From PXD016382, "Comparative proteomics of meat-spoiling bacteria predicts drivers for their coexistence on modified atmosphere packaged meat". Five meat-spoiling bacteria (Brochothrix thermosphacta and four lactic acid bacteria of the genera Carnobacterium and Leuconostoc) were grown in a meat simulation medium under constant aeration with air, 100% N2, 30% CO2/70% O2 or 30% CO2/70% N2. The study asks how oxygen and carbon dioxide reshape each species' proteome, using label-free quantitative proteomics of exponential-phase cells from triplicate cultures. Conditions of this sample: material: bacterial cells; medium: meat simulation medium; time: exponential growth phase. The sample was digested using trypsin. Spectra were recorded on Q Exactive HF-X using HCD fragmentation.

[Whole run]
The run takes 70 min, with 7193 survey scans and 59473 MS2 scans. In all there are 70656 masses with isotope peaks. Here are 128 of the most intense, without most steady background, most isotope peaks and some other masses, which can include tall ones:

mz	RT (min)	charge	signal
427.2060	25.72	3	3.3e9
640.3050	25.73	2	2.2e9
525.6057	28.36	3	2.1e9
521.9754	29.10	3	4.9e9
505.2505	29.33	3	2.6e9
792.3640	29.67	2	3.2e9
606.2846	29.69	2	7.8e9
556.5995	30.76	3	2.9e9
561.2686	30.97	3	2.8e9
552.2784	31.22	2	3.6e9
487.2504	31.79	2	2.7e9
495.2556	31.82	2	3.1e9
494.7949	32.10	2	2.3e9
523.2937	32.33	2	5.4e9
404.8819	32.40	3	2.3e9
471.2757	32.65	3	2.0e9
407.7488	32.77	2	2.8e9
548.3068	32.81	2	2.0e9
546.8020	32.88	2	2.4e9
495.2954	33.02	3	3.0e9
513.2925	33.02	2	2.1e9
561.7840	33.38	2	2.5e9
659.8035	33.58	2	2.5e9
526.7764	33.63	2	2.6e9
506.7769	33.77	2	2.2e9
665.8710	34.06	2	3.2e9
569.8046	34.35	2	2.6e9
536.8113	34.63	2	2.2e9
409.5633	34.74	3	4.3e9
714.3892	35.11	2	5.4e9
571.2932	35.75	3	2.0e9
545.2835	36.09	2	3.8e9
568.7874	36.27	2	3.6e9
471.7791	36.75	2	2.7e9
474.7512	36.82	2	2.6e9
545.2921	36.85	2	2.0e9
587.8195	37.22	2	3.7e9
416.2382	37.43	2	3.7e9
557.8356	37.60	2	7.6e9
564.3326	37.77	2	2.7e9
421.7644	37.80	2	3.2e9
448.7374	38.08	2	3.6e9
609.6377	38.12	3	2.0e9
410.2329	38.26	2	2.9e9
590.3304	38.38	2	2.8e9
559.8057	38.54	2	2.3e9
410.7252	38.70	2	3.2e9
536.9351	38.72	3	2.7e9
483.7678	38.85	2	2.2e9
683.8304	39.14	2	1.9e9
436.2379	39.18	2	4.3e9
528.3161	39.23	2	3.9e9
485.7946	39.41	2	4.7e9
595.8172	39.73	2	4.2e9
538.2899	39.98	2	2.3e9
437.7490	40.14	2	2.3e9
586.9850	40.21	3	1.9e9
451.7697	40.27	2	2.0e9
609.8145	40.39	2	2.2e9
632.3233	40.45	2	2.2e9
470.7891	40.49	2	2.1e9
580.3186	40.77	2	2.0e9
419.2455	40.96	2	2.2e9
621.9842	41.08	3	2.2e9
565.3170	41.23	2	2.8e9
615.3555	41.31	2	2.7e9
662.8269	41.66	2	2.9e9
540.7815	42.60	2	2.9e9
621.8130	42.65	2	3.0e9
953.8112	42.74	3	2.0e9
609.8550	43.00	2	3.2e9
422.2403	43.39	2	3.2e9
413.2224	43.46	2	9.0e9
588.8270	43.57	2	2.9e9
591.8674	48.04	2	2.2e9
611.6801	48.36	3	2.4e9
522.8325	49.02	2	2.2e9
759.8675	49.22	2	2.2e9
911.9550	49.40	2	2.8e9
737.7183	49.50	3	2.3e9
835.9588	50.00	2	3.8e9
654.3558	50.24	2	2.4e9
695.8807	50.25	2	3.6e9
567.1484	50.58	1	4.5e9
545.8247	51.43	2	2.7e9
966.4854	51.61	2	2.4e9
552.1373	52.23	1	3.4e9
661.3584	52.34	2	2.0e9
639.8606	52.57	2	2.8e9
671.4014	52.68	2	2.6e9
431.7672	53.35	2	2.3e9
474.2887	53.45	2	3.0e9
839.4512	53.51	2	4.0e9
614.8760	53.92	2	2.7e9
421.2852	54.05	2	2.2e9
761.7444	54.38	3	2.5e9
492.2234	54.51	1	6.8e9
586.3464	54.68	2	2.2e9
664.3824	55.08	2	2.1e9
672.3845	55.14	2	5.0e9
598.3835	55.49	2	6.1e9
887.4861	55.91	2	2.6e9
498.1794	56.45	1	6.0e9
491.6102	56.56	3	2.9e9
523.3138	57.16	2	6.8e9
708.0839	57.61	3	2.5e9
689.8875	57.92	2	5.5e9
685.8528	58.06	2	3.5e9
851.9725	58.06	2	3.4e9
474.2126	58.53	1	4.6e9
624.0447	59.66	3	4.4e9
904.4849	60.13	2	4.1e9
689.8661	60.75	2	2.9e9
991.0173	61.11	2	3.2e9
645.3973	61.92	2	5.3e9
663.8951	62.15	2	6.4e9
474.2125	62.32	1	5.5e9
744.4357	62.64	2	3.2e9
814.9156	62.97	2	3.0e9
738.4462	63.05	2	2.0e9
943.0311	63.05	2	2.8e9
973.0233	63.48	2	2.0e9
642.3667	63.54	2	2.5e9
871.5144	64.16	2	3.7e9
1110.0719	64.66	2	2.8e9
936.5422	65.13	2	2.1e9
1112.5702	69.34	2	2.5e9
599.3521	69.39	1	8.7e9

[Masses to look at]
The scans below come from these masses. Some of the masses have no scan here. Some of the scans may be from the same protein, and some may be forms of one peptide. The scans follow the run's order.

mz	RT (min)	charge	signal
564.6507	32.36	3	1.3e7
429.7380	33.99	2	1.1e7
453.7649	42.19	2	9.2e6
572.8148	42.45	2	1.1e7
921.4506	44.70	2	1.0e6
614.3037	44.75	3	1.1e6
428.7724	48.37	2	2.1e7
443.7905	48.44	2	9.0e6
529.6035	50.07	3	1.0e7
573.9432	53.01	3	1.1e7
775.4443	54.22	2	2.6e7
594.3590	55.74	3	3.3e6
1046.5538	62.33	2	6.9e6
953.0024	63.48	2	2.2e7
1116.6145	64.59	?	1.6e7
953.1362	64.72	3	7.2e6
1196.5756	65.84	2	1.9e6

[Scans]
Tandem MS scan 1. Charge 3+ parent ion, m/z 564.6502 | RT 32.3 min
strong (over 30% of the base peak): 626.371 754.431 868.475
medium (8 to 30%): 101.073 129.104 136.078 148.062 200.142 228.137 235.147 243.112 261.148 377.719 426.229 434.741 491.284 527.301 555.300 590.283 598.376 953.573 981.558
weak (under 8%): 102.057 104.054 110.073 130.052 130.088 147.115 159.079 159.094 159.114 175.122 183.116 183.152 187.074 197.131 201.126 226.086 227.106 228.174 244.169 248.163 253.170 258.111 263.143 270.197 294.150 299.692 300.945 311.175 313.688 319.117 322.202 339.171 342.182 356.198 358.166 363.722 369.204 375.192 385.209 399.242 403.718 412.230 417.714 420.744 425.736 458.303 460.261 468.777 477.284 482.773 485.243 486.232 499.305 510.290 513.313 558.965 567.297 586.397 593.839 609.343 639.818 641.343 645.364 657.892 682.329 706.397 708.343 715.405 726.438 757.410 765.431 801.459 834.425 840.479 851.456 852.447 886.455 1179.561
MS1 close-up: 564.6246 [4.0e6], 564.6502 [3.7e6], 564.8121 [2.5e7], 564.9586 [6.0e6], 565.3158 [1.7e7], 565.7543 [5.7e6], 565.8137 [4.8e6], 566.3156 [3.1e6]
Marked peaks: 147.12 = y(1) +K | 248.16 = y(2) +T | 458.30 = y(4) +PL | 586.40 = y(5) +K | 593.84 = y(10)^2+ | 657.89 = y(11)^2+ +K | 715.41 = y(12)^2+ +D | 263.14 = b(2) +YV | 129.10 = y(1)-H2O | 130.09 = y(1)-NH3 | 706.40 = y(12)-H2O^2+ | 235.15 = a(2) | 558.97 = precursor-NH3^3+ | 101.07 = imm Q | 136.08 = imm Y | 159.09 = imm W
First choice: YVDKGTQQWKPLTK
How sure: 0.90
Other possibilities: none found
Protein: Transcription antiterminator BglG (CKN69_00585, A0A7Z8G743)
Likely co-fragmented peptide: IREQVQNIE (2+), giving 148.06 = y(1) | 261.15 = y(2) | 270.20 = b(2) | 375.19 = y(3) | 399.24 = b(3) | 527.30 = b(4) | 626.37 = b(5) | 754.43 = b(6) | 868.48 = b(7) | 981.56 = b(8)

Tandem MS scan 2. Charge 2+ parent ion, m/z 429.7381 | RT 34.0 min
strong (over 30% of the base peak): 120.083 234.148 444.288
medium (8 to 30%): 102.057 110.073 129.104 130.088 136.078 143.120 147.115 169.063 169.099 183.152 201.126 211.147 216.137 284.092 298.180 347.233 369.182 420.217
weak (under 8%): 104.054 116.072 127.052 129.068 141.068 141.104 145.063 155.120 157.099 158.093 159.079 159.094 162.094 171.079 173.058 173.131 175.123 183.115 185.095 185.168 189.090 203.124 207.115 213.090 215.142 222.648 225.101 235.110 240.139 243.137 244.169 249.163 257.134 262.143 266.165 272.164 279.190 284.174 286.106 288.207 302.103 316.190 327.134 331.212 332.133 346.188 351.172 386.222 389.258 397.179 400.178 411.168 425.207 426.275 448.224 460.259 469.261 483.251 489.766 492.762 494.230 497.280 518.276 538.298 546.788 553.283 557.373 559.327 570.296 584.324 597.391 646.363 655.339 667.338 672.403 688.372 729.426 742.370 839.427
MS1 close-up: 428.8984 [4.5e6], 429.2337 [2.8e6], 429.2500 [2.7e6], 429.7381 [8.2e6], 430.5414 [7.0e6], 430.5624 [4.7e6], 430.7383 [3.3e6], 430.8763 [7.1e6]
Marked peaks: 147.12 = y(1) +K | 234.15 = y(2) +S | 347.23 = y(3) +I | 444.29 = y(4) +P | 222.65 = y(4)^2+ | 557.37 = y(5) +L | 279.19 = y(5)^2+ | 672.40 = y(6) +D | 729.43 = y(7) +G | 302.10 = b(3) +EGD | 129.10 = y(1)-H2O | 130.09 = y(1)-NH3 | 216.14 = y(2)-H2O | 426.28 = y(4)-H2O | 169.06 = b(2)-H2O | 284.09 = b(3)-H2O | 397.18 = b(4)-H2O | 494.23 = b(5)-H2O | 102.06 = a(1) | 159.08 = a(2) | 298.18 = internal-PIS
First choice: EGDLPISK
How sure: 0.99
Other possibilities: none found
Protein: Transcription antiterminator BglG (CKN69_00585, A0A7Z8G743)
Likely co-fragmented peptide: FSTDPSWNAHK (3+), giving 235.11 = b(2) | 284.17 = y(2) | 469.26 = y(4) | 655.34 = y(5) | 742.37 = y(6) | 839.43 = y(7)

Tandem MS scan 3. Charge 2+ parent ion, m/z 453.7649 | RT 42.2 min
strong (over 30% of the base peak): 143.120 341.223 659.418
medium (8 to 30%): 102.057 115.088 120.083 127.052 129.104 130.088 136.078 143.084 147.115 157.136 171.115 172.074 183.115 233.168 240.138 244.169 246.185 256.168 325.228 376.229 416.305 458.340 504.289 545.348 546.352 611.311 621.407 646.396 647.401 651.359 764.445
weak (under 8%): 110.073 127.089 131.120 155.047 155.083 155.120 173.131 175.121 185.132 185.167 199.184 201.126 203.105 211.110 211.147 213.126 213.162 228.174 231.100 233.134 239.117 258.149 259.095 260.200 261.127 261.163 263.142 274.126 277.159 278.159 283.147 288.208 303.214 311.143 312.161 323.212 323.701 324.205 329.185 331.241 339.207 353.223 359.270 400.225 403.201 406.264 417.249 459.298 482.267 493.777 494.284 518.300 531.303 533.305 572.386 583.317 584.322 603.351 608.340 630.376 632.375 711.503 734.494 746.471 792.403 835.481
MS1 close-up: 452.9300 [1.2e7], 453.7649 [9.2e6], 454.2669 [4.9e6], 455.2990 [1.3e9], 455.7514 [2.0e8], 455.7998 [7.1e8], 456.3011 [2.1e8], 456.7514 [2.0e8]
Marked peaks: 147.12 = y(1) +K | 244.17 = y(2) +P | 341.22 = y(3) +P | 504.29 = y(4) +Y | 651.36 = y(5) +F | 764.45 = y(6) +L | 835.48 = y(7) +A | 143.08 = b(2) +AA | 256.17 = b(3) +L | 129.10 = y(1)-H2O | 130.09 = y(1)-NH3 | 323.21 = y(3)-H2O | 115.09 = a(2) | 228.17 = a(3) | 120.08 = imm F | 136.08 = imm Y
First choice: AALFYPPK
How sure: 0.99
Other possibilities: none found
Protein: Transcription antiterminator BglG (CKN69_00585, A0A7Z8G743)

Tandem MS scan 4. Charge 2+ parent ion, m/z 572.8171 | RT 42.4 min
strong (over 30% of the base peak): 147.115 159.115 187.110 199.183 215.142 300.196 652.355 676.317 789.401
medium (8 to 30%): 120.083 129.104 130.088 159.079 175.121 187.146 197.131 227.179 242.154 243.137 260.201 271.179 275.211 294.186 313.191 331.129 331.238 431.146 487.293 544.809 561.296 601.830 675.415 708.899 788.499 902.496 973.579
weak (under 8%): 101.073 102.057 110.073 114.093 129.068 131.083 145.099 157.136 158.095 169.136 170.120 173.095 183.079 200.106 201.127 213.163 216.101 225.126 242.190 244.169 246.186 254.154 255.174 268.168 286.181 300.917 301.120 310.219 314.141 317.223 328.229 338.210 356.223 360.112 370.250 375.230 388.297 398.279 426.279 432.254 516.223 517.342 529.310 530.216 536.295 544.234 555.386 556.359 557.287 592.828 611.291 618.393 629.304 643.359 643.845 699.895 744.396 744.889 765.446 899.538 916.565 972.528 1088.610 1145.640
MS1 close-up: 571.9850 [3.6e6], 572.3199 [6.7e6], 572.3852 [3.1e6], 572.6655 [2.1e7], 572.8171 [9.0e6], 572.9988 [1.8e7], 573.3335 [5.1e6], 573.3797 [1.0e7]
Marked peaks: 147.12 = y(1) +K | 246.19 = y(2) +V | 317.22 = y(3) +A | 432.25 = y(4) +D | 561.30 = y(5) +E | 676.32 = y(6) +D | 902.50 = y(8) +II | 243.14 = b(2) +EI | 356.22 = b(3) +I | 129.10 = y(1)-H2O | 130.09 = y(1)-NH3 | 300.20 = y(3)-NH3 | 225.13 = b(2)-H2O | 338.21 = b(3)-H2O | 102.06 = a(1) | 215.14 = a(2) | 328.23 = a(3) | 360.11 = internal-DED | 431.15 = internal-DEDA
First choice: EIIIDEDAVK
How sure: 0.99
Other possibilities: none found
Protein: Transcription antiterminator BglG (CKN69_00585, A0A7Z8G743)

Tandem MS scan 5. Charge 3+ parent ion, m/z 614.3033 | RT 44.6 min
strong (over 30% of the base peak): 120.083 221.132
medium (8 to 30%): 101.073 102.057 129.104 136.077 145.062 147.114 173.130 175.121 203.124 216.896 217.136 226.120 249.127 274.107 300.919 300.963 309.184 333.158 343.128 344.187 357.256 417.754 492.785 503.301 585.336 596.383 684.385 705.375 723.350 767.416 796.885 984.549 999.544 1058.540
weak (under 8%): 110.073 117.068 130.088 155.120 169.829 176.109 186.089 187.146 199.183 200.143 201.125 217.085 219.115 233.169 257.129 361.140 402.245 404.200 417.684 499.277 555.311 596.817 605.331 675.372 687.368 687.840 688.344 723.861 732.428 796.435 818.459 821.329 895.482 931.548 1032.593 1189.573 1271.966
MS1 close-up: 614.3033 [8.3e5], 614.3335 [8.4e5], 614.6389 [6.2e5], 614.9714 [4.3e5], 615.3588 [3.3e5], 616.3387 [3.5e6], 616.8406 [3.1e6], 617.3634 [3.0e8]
Marked peaks: 147.11 = y(1) +K | 767.42 = y(6) | 895.48 = y(7) +Q | 1058.54 = y(8) +Y | 1189.57 = y(9) +M | 687.84 = y(11)^2+ +NA | 723.35 = y(12)^2+ +A | 796.89 = y(13)^2+ +F | 249.13 = b(2) +TF | 129.10 = y(1)-H2O | 130.09 = y(1)-NH3 | 221.13 = a(2) | 257.13 = internal-ANA | 333.16 = internal-FAN | 404.20 = internal-FANA | 101.07 = imm Q | 120.08 = imm F | 136.08 = imm Y | 688.34 = y(11)^2+ M+1
First choice: TFFANAMYQYSQNKK
How sure: 0.98
Other possibilities: none found
Protein: Transcription antiterminator BglG (CKN69_00585, A0A7Z8G743)

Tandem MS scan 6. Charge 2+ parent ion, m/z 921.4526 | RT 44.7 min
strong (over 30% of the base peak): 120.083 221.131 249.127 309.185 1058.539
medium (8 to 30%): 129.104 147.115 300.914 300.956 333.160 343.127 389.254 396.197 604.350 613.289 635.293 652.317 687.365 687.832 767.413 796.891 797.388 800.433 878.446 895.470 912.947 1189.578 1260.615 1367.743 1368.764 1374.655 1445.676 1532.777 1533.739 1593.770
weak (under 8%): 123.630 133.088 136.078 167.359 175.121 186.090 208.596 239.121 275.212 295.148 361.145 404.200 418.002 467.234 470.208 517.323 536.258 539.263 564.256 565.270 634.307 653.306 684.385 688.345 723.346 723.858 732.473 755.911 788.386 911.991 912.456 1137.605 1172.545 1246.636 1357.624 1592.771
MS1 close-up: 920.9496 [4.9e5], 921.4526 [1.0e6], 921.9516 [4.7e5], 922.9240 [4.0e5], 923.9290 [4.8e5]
Marked peaks: 147.12 = y(1) +K | 275.21 = y(2) +K | 389.25 = y(3) +N | 517.32 = y(4) +Q | 604.35 = y(5) +S | 767.41 = y(6) +Y | 895.47 = y(7) +Q | 1058.54 = y(8) +Y | 1189.58 = y(9) +M | 1260.62 = y(10) +A | 1374.66 = y(11) +N | 687.83 = y(11)^2+ | 723.35 = y(12)^2+ +A | 1592.77 = y(13) +F | 796.89 = y(13)^2+ | 249.13 = b(2) +TF | 396.20 = b(3) +F | 467.23 = b(4) +A | 652.32 = b(6) +NA | 129.10 = y(1)-H2O | 878.45 = y(7)-NH3 | 1172.55 = y(9)-NH3 | 1357.62 = y(11)-NH3 | 788.39 = y(13)-NH3^2+ | 564.26 = b(5)-NH3 | 634.31 = b(6)-H2O | 635.29 = b(6)-NH3 | 221.13 = a(2) | 186.09 = internal-AN | 295.15 = internal-FF | 333.16 = internal-FAN | 404.20 = internal-FANA | 120.08 = imm F | 136.08 = imm Y | 797.39 = y(13)^2+ M+1 | 1593.77 = y(13) M+1
First choice: TFFANAMYQYSQNKK via the M+1 peak
How sure: 0.99
Other possibilities: none found
Protein: Transcription antiterminator BglG (CKN69_00585, A0A7Z8G743)

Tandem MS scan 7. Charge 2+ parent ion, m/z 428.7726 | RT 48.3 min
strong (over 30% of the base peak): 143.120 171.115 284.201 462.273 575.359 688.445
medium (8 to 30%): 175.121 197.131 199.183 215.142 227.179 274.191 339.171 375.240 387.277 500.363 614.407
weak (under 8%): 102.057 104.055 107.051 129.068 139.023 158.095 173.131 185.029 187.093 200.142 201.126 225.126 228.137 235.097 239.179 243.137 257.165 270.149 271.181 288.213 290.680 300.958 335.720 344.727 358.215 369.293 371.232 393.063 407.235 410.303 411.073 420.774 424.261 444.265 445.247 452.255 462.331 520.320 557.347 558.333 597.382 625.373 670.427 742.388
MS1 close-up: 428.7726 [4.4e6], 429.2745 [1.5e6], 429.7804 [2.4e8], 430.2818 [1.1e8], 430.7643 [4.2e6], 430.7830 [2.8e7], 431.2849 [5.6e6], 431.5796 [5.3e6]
Marked peaks: 175.12 = y(1) +R | 274.19 = y(2) +V | 387.28 = y(3) +L | 500.36 = y(4) +L | 614.41 = y(5) +N | 243.14 = b(2) +EL | 158.10 = y(1)-NH3 | 257.17 = y(2)-NH3 | 597.38 = y(5)-NH3 | 225.13 = b(2)-H2O | 339.17 = b(3)-H2O | 452.26 = b(4)-H2O | 102.06 = a(1) | 215.14 = a(2)
First choice: ELNLLVR
How sure: 0.99
Other possibilities: none found
Protein: Transcription antiterminator BglG (CKN69_00585, A0A7Z8G743)

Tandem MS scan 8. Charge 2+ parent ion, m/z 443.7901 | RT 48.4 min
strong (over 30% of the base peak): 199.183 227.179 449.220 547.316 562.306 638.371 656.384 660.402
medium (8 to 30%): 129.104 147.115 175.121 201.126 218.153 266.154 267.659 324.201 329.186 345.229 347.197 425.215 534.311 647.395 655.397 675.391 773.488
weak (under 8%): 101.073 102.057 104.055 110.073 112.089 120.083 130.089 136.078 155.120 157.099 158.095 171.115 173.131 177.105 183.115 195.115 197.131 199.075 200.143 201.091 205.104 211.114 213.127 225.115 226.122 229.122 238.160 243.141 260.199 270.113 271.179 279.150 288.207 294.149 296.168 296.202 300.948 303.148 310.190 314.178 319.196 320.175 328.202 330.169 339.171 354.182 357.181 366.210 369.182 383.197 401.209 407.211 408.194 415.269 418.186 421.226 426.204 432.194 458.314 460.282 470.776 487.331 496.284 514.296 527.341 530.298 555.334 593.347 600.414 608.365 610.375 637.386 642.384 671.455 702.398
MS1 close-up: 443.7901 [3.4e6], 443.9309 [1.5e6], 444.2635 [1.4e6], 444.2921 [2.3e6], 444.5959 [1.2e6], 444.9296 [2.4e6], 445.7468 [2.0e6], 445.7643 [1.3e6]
Marked peaks: 147.12 = y(1) +K | 218.15 = y(2) +A | 347.20 = y(3) +E | 460.28 = y(4) +I | 547.32 = y(5) +S | 660.40 = y(6) +L | 773.49 = y(7) +L | 227.18 = b(2) +LL | 129.10 = y(1)-H2O | 130.09 = y(1)-NH3 | 200.14 = y(2)-H2O | 201.13 = y(2)-NH3 | 329.19 = y(3)-H2O | 330.17 = y(3)-NH3 | 642.38 = y(6)-H2O | 199.18 = a(2) | 314.18 = internal-IEA | 401.21 = internal-SIEA | 102.06 = imm E
First choice: LLLSIEAK
How sure: 0.99
Other possibilities: none found
Protein: Transcription antiterminator BglG (CKN69_00585, A0A7Z8G743)

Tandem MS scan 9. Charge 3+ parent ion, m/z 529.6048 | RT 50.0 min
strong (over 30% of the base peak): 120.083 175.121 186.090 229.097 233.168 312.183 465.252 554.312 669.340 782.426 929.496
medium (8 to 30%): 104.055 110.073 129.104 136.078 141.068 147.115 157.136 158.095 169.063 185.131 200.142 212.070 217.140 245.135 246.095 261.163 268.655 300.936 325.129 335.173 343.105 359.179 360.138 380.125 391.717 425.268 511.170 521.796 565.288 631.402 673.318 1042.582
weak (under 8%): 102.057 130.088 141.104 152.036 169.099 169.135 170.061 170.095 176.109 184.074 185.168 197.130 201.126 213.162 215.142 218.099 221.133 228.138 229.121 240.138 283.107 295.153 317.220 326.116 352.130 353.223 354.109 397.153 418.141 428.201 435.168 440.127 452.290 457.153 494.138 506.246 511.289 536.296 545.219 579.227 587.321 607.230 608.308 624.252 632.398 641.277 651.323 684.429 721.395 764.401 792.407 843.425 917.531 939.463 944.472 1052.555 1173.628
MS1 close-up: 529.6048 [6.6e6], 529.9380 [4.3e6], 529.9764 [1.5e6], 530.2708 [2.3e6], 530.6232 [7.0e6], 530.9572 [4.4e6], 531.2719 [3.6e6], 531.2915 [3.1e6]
Marked peaks: 175.12 = y(1) +R | 312.18 = y(2) +H | 425.27 = y(3) +I | 554.31 = y(4) +E | 669.34 = y(5) +D | 335.17 = y(5)^2+ | 782.43 = y(6) +L | 391.72 = y(6)^2+ | 929.50 = y(7) +F | 465.25 = y(7)^2+ | 1042.58 = y(8) +L | 521.80 = y(8)^2+ | 1173.63 = y(9) +M | 587.32 = y(9)^2+ | 186.09 = b(2) +AN | 545.22 = b(5) +NNM | 295.15 = y(2)-NH3 | 536.30 = y(4)-H2O | 268.66 = y(4)-H2O^2+ | 169.06 = b(2)-NH3 | 283.11 = b(3)-NH3 | 397.15 = b(4)-NH3 | 641.28 = b(6)-NH3 | 158.10 = a(2) | 201.13 = internal-LD-CO | 217.14 = internal-ML-CO | 218.10 = internal-NM-CO | 229.10 = internal-NN | 229.12 = internal-LD | 233.17 = internal-LF-CO | 245.14 = internal-ML | 246.10 = internal-NM | 261.16 = internal-LF | 359.18 = internal-NML | 360.14 = internal-NNM | 102.06 = imm E | 104.06 = imm M | 110.07 = imm H | 120.08 = imm F
First choice: ANNNMLFLDEIHR
How sure: 0.99
Other possibilities: none found
Protein: Transcription antiterminator BglG (CKN69_00585, A0A7Z8G743)

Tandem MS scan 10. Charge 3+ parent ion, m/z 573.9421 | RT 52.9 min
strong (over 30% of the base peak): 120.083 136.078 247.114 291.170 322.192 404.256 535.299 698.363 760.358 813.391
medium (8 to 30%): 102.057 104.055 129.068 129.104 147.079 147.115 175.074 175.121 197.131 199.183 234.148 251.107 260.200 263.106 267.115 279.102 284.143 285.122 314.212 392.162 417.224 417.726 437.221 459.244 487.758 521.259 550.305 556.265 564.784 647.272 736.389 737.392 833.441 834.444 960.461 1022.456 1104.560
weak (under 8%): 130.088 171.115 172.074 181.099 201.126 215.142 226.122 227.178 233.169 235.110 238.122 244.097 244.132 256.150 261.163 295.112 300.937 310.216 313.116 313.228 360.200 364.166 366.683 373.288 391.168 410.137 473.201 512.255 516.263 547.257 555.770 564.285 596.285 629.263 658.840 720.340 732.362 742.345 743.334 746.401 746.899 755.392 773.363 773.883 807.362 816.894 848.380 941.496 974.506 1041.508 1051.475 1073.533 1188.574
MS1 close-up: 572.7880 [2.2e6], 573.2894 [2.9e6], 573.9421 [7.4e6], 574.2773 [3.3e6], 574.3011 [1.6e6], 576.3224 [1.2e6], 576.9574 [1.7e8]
Marked peaks: 147.12 = y(1) +K | 234.15 = y(2) +S | 291.17 = y(3) +G | 404.26 = y(4) +I | 535.30 = y(5) +M | 698.36 = y(6) +Y | 813.39 = y(7) +D | 960.46 = y(8) +F | 1188.57 = y(10) +DL | 658.84 = y(11)^2+ +K | 816.89 = y(14)^2+ +SND | 175.07 = b(2) +SS | 647.27 = b(6) | 760.36 = b(7) +L | 1022.46 = b(9) +FD | 129.10 = y(1)-H2O | 130.09 = y(1)-NH3 | 629.26 = b(6)-H2O | 742.35 = b(7)-H2O | 743.33 = b(7)-NH3 | 147.08 = a(2) | 732.36 = a(7) | 171.12 = internal-IG | 233.17 = internal-LF-CO | 235.11 = internal-FD-CO | 244.13 = internal-DK | 251.11 = internal-DY-CO | 261.16 = internal-LF | 263.11 = internal-FD | 279.10 = internal-DY | 104.06 = imm M | 120.08 = imm F | 136.08 = imm Y
First choice: SSNDKDLFDYMIGSK
How sure: 0.99
Other possibilities: none found
Protein: Transcription antiterminator BglG (CKN69_00585, A0A7Z8G743)

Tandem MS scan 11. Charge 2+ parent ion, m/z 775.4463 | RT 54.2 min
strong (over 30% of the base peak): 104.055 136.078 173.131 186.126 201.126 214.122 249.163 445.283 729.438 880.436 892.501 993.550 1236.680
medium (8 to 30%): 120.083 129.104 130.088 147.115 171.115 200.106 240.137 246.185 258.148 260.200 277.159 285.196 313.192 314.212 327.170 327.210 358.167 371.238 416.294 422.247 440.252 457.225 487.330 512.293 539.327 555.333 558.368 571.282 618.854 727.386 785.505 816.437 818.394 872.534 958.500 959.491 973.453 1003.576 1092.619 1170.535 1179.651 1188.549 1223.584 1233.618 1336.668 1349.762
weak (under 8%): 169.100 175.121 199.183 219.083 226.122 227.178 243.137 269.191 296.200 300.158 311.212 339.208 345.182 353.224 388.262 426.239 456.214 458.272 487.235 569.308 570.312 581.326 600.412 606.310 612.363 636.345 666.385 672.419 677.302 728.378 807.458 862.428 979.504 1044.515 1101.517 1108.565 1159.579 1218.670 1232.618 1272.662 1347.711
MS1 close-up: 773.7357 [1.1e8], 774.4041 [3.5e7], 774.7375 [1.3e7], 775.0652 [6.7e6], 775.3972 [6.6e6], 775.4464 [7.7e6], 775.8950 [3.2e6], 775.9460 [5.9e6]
Marked peaks: 147.12 = y(1) +K | 260.20 = y(2) +L | 388.26 = y(3) +Q | 445.28 = y(4) +G | 558.37 = y(5) +I | 672.42 = y(6) +N | 729.44 = y(7) +G | 892.50 = y(8) +Y | 993.55 = y(9) +T | 1092.62 = y(10) +V | 1179.65 = y(11) +S | 1236.68 = y(12) +G | 1349.76 = y(13) +L | 201.13 = b(2) +SL | 314.21 = b(3) +L | 371.24 = b(4) +G | 458.27 = b(5) +S | 129.10 = y(1)-H2O | 130.09 = y(1)-NH3 | 581.33 = y(11)-H2O^2+ | 1218.67 = y(12)-H2O | 666.39 = y(13)-H2O^2+ | 296.20 = b(3)-H2O | 353.22 = b(4)-H2O | 440.25 = b(5)-H2O | 539.33 = b(6)-H2O | 173.13 = a(2) | 171.12 = internal-LG | 199.18 = internal-LL-CO | 227.18 = internal-LL | 240.14 = internal-LGS-H2O | 258.15 = internal-LGS | 345.18 = internal-GSVT | 136.08 = imm Y
First choice: SLLGSVTYGNIGQLK
How sure: 0.99
Other possibilities: none found
Protein: Transcription antiterminator BglG (CKN69_00585, A0A7Z8G743)

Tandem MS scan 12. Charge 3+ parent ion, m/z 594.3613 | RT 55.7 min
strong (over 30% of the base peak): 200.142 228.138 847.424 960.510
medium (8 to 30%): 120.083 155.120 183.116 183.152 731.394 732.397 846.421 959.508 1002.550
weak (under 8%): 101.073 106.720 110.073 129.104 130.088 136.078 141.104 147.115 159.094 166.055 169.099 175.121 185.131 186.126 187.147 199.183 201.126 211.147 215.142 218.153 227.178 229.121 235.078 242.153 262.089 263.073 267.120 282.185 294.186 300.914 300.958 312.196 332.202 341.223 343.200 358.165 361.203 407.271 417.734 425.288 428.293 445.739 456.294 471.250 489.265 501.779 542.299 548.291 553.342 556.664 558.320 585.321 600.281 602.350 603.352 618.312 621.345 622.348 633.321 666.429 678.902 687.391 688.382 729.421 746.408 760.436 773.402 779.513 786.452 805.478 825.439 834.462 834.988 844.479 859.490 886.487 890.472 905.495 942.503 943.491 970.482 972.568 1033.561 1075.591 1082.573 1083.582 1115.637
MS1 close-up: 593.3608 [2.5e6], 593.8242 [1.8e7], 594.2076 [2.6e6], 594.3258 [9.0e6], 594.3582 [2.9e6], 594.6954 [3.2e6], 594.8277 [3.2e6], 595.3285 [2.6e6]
Marked peaks: 147.12 = y(1) +K | 218.15 = y(2) +A | 687.39 = y(6) | 834.46 = y(7) +F | 417.73 = y(7)^2+ | 905.50 = y(8) +A | 1002.55 = y(9) +P | 501.78 = y(9)^2+ | 1115.64 = y(10) +L | 558.32 = y(10)^2+ | 622.35 = y(11)^2+ +Q | 678.90 = y(12)^2+ +I | 729.42 = y(13)^2+ +T | 556.66 = y(15)^3+ +PI | 211.15 = b(2) +IP | 425.29 = b(4) +IT | 666.43 = b(6) +IQ | 779.51 = b(7) +L | 129.10 = y(1)-H2O | 130.09 = y(1)-NH3 | 200.14 = y(2)-H2O | 201.13 = y(2)-NH3 | 407.27 = b(4)-H2O | 183.15 = a(2) | 101.07 = imm Q | 120.08 = imm F
First choice: IPITIQLPAFSERPAK
How sure: 0.90
Other possibilities: none found
Protein: Transcription antiterminator BglG (CKN69_00585, A0A7Z8G743)
Likely co-fragmented peptide: NIIDELQWR (2+), giving 175.12 = y(1) | 228.14 = b(2) | 341.22 = b(3) | 361.20 = y(2) | 489.27 = y(3) | 602.35 = y(4) | 731.39 = y(5) | 846.42 = y(6) | 959.51 = y(7)

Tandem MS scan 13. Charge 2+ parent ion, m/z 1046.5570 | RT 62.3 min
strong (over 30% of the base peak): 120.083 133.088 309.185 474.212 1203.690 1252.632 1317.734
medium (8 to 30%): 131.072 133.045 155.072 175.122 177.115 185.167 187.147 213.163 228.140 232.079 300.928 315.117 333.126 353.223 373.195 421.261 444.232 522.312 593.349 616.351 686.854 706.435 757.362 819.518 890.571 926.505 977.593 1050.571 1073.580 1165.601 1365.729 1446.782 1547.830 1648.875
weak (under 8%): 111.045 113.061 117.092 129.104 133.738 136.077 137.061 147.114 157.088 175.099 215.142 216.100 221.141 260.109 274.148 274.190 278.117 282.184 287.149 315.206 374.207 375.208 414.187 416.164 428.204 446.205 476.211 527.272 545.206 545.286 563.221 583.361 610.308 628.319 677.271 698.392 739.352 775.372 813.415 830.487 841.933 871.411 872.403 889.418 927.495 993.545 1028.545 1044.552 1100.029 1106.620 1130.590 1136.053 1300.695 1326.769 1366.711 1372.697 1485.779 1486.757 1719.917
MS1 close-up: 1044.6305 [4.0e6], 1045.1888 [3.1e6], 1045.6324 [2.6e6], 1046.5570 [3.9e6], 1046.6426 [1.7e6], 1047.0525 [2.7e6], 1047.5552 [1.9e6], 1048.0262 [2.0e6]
Marked peaks: 175.12 = y(1) +R | 274.19 = y(2) +V | 421.26 = y(3) +F | 522.31 = y(4) +T | 593.35 = y(5) +A | 706.44 = y(6) +L | 819.52 = y(7) +L | 977.59 = y(9) +SA | 1203.69 = y(11) +PE | 1317.73 = y(12) +N | 1446.78 = y(13) +E | 1547.83 = y(14) +T | 1648.88 = y(15) +T | 1719.92 = y(16) +A | 213.16 = b(2) +IV | 373.20 = b(3) +C[Carbamidomethyl] | 444.23 = b(4) +A | 545.29 = b(5) +T | 775.37 = b(7) +TE | 889.42 = b(8) +N | 1300.70 = y(12)-NH3 | 527.27 = b(5)-H2O | 628.32 = b(6)-H2O | 757.36 = b(7)-H2O | 871.41 = b(8)-H2O | 872.40 = b(8)-NH3 | 185.17 = a(2) | 315.12 = internal-C[Carbamidomethyl]AT-H2O | 333.13 = internal-C[Carbamidomethyl]AT | 120.08 = imm F | 133.05 = imm C(cam)
First choice: IVC[Carbamidomethyl]ATTENPESALLATFVR
How sure: 0.99
Other possibilities: none found
Protein: Transcription antiterminator BglG (CKN69_00585, A0A7Z8G743)

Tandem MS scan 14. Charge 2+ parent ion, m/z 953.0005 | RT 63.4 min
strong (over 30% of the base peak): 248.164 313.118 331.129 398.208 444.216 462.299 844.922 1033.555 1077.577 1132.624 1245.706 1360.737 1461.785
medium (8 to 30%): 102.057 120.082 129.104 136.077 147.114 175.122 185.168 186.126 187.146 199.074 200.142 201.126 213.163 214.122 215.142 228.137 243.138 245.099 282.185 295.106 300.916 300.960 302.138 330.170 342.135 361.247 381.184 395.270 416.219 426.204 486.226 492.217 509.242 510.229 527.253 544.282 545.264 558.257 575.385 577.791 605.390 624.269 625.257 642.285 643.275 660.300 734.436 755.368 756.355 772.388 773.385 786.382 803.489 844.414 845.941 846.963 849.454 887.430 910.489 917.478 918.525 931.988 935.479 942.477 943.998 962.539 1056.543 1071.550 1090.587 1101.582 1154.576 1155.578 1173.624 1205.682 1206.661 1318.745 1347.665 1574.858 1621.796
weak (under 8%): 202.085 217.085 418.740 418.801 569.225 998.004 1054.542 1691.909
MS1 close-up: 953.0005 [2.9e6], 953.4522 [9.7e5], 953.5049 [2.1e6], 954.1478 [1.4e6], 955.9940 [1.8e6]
Marked peaks: 147.11 = y(1) +K | 248.16 = y(2) +T | 361.25 = y(3) +L | 462.30 = y(4) +T | 575.39 = y(5) +I | 803.49 = y(7) +EV | 918.53 = y(8) +D | 1033.56 = y(9) +D | 1132.62 = y(10) +V | 1245.71 = y(11) +I | 1360.74 = y(12) +D | 1461.79 = y(13) +T | 1574.86 = y(14) +L | 217.09 = b(2) +ES | 331.13 = b(3) +N | 444.22 = b(4) +L | 545.26 = b(5) +T | 660.30 = b(6) +D | 773.39 = b(7) +I | 129.10 = y(1)-H2O | 199.07 = b(2)-H2O | 313.12 = b(3)-H2O | 426.20 = b(4)-H2O | 527.25 = b(5)-H2O | 642.29 = b(6)-H2O | 755.37 = b(7)-H2O | 756.36 = b(7)-NH3 | 102.06 = a(1) | 416.22 = a(4) | 944.00 = precursor-H2O^2+ | 185.17 = internal-IV-CO | 187.15 = internal-LT-CO | 200.14 = internal-NL-CO | 202.09 = internal-SN | 213.16 = internal-IV | 215.14 = internal-LT | 228.14 = internal-NL | 330.17 = internal-LTD
First choice: ESNLTDIVDDEVITLTK
How sure: 0.99
Other possibilities: none found
Protein: Transcription antiterminator BglG (CKN69_00585, A0A7Z8G743)

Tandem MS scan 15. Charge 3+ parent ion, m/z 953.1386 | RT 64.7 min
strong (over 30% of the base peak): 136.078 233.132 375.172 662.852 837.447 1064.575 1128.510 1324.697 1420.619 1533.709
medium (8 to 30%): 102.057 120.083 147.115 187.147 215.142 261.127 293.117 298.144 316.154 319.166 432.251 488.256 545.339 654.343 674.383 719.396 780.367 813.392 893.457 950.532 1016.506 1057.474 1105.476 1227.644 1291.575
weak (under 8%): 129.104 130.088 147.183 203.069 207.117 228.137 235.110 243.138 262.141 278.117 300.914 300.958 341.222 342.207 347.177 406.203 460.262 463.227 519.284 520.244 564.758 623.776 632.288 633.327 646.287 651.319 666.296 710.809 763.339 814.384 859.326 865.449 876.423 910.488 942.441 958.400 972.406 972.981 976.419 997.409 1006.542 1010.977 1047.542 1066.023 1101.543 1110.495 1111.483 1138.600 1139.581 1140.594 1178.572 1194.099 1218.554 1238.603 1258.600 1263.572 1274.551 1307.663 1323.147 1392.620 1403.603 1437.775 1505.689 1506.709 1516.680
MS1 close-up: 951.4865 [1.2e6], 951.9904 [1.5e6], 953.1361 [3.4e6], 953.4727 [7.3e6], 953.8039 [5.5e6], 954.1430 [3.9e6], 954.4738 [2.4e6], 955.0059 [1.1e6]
Marked peaks: 147.12 = y(1) +K | 262.14 = y(2) +D | 319.17 = y(3) +G | 432.25 = y(4) +I | 545.34 = y(5) +I | 674.38 = y(6) +E | 837.45 = y(7) +Y | 950.53 = y(8) +L | 1064.58 = y(9) +N | 1227.64 = y(10) +Y | 1324.70 = y(11) +P | 662.85 = y(11)^2+ | 1437.78 = y(12) +L | 719.40 = y(12)^2+ | 865.45 = y(14)^2+ +YE | 203.07 = b(2) +DS | 316.15 = b(3) +I | 463.23 = b(4) +F | 813.39 = b(7) +VNH | 942.44 = b(8) +E | 1057.47 = b(9) +D | 1128.51 = b(10) +A | 564.76 = b(10)^2+ | 1291.58 = b(11) +Y | 646.29 = b(11)^2+ | 1420.62 = b(12) +E | 710.81 = b(12)^2+ | 1533.71 = b(13) +L | 1010.98 = b(17)^2+ | 129.10 = y(1)-H2O | 130.09 = y(1)-NH3 | 1047.54 = y(9)-NH3 | 1307.66 = y(11)-NH3 | 654.34 = y(11)-NH3^2+ | 298.14 = b(3)-H2O | 1110.50 = b(10)-H2O | 1111.48 = b(10)-NH3 | 1274.55 = b(11)-NH3 | 1403.60 = b(12)-NH3 | 1516.68 = b(13)-NH3 | 1263.57 = a(11) | 1392.62 = a(12) | 207.12 = internal-AY-CO | 215.14 = internal-EL-CO | 228.14 = internal-NL | 233.13 = internal-PY-CO | 235.11 = internal-AY | 243.14 = internal-EL | 261.13 = internal-PY | 278.12 = internal-YN | 293.12 = internal-YE | 375.17 = internal-PYN | 406.20 = internal-YEL | 488.26 = internal-LPYN | 519.28 = internal-LYEI | 520.24 = internal-NLYE | 651.32 = internal-PYNLY | 780.37 = internal-PYNLYE | 102.06 = imm E | 120.08 = imm F | 136.08 = imm Y
First choice: DSIFVNHEDAYELPYNLYEIIGDK
How sure: 0.99
Other possibilities: none found
Protein: Transcription antiterminator BglG (CKN69_00585, A0A7Z8G743)

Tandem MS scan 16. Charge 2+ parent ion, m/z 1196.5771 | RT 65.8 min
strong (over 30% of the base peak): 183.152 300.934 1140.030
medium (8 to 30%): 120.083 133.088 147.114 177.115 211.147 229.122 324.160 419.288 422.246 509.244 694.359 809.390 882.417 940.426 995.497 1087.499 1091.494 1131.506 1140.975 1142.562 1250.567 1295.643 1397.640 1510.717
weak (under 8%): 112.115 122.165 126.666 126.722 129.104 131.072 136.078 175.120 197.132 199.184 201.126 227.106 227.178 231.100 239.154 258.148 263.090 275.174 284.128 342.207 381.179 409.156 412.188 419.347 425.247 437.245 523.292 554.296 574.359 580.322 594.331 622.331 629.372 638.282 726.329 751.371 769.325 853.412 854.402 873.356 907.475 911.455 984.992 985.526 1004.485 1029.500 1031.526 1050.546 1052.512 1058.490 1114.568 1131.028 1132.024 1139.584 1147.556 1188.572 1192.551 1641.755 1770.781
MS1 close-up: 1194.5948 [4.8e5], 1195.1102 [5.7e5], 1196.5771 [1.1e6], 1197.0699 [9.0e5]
Marked peaks: 147.11 = y(1) +K | 275.17 = y(2) +Q | 422.25 = y(3) +F | 523.29 = y(4) +T | 580.32 = y(5) +G | 694.36 = y(6) +N | 809.39 = y(7) +D | 940.43 = y(8) +M | 1087.50 = y(9) +F | 1250.57 = y(10) +Y | 1397.64 = y(11) +F | 1510.72 = y(12) +L | 1641.76 = y(13) +M | 1770.78 = y(14) +E | 1091.49 = y(18)^2+ | 1140.03 = y(19)^2+ +P | 211.15 = b(2) +LP | 437.25 = b(4) +PE | 622.33 = b(6) +GQ | 751.37 = b(7) +E | 882.42 = b(8) +M | 995.50 = b(9) +L | 1142.56 = b(10) +F | 129.10 = y(1)-H2O | 258.15 = y(2)-NH3 | 1131.03 = y(19)-H2O^2+ | 1131.51 = y(19)-NH3^2+ | 183.15 = a(2) | 594.33 = a(6) | 1114.57 = a(10) | 227.11 = internal-PE | 284.13 = internal-PEG | 324.16 = internal-PPE | 381.18 = internal-PPEG | 412.19 = internal-PEGQ | 509.24 = internal-PPEGQ | 638.28 = internal-PPEGQE | 120.08 = imm F | 136.08 = imm Y
First choice: LPPEGQEMLFYFMDNGTFQK
How sure: 0.90
Other possibilities: none found
Protein: Transcription antiterminator BglG (CKN69_00585, A0A7Z8G743)

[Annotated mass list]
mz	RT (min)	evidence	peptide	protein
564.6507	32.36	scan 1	YVDKGTQQWKPLTK	Transcription antiterminator BglG (A0A7Z8G743)
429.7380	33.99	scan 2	EGDLPISK	Transcription antiterminator BglG (A0A7Z8G743)
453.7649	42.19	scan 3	AALFYPPK	Transcription antiterminator BglG (A0A7Z8G743)
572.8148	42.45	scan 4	EIIIDEDAVK	Transcription antiterminator BglG (A0A7Z8G743)
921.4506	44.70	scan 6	TFFANAMYQYSQNKK via the M+1 peak	Transcription antiterminator BglG (A0A7Z8G743)
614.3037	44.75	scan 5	TFFANAMYQYSQNKK	Transcription antiterminator BglG (A0A7Z8G743)
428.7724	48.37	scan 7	ELNLLVR	Transcription antiterminator BglG (A0A7Z8G743)
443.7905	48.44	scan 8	LLLSIEAK	Transcription antiterminator BglG (A0A7Z8G743)
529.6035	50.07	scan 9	ANNNMLFLDEIHR	Transcription antiterminator BglG (A0A7Z8G743)
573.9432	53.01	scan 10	SSNDKDLFDYMIGSK	Transcription antiterminator BglG (A0A7Z8G743)
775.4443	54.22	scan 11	SLLGSVTYGNIGQLK	Transcription antiterminator BglG (A0A7Z8G743)
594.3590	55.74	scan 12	IPITIQLPAFSERPAK	Transcription antiterminator BglG (A0A7Z8G743)
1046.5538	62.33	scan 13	IVC[Carbamidomethyl]ATTENPESALLATFVR	Transcription antiterminator BglG (A0A7Z8G743)
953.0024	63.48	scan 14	ESNLTDIVDDEVITLTK	Transcription antiterminator BglG (A0A7Z8G743)
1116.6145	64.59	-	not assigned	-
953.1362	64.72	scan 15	DSIFVNHEDAYELPYNLYEIIGDK	Transcription antiterminator BglG (A0A7Z8G743)
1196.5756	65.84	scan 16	LPPEGQEMLFYFMDNGTFQK	Transcription antiterminator BglG (A0A7Z8G743)

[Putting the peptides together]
- Scans 1, 2, 3, 4, 5, 6, 7, 8, 9, 10, 11, 12, 13, 14, 15 and 16: 15 peptides of Transcription antiterminator BglG (CKN69_00585, A0A7Z8G743). These scans cover residues 48-54, 68-81, 105-119, 131-138, 153-167, 216-248, 262-280, 282-297, 305-312, 317-341, 404-427, 467-483 and 518-525 of its 945 residues.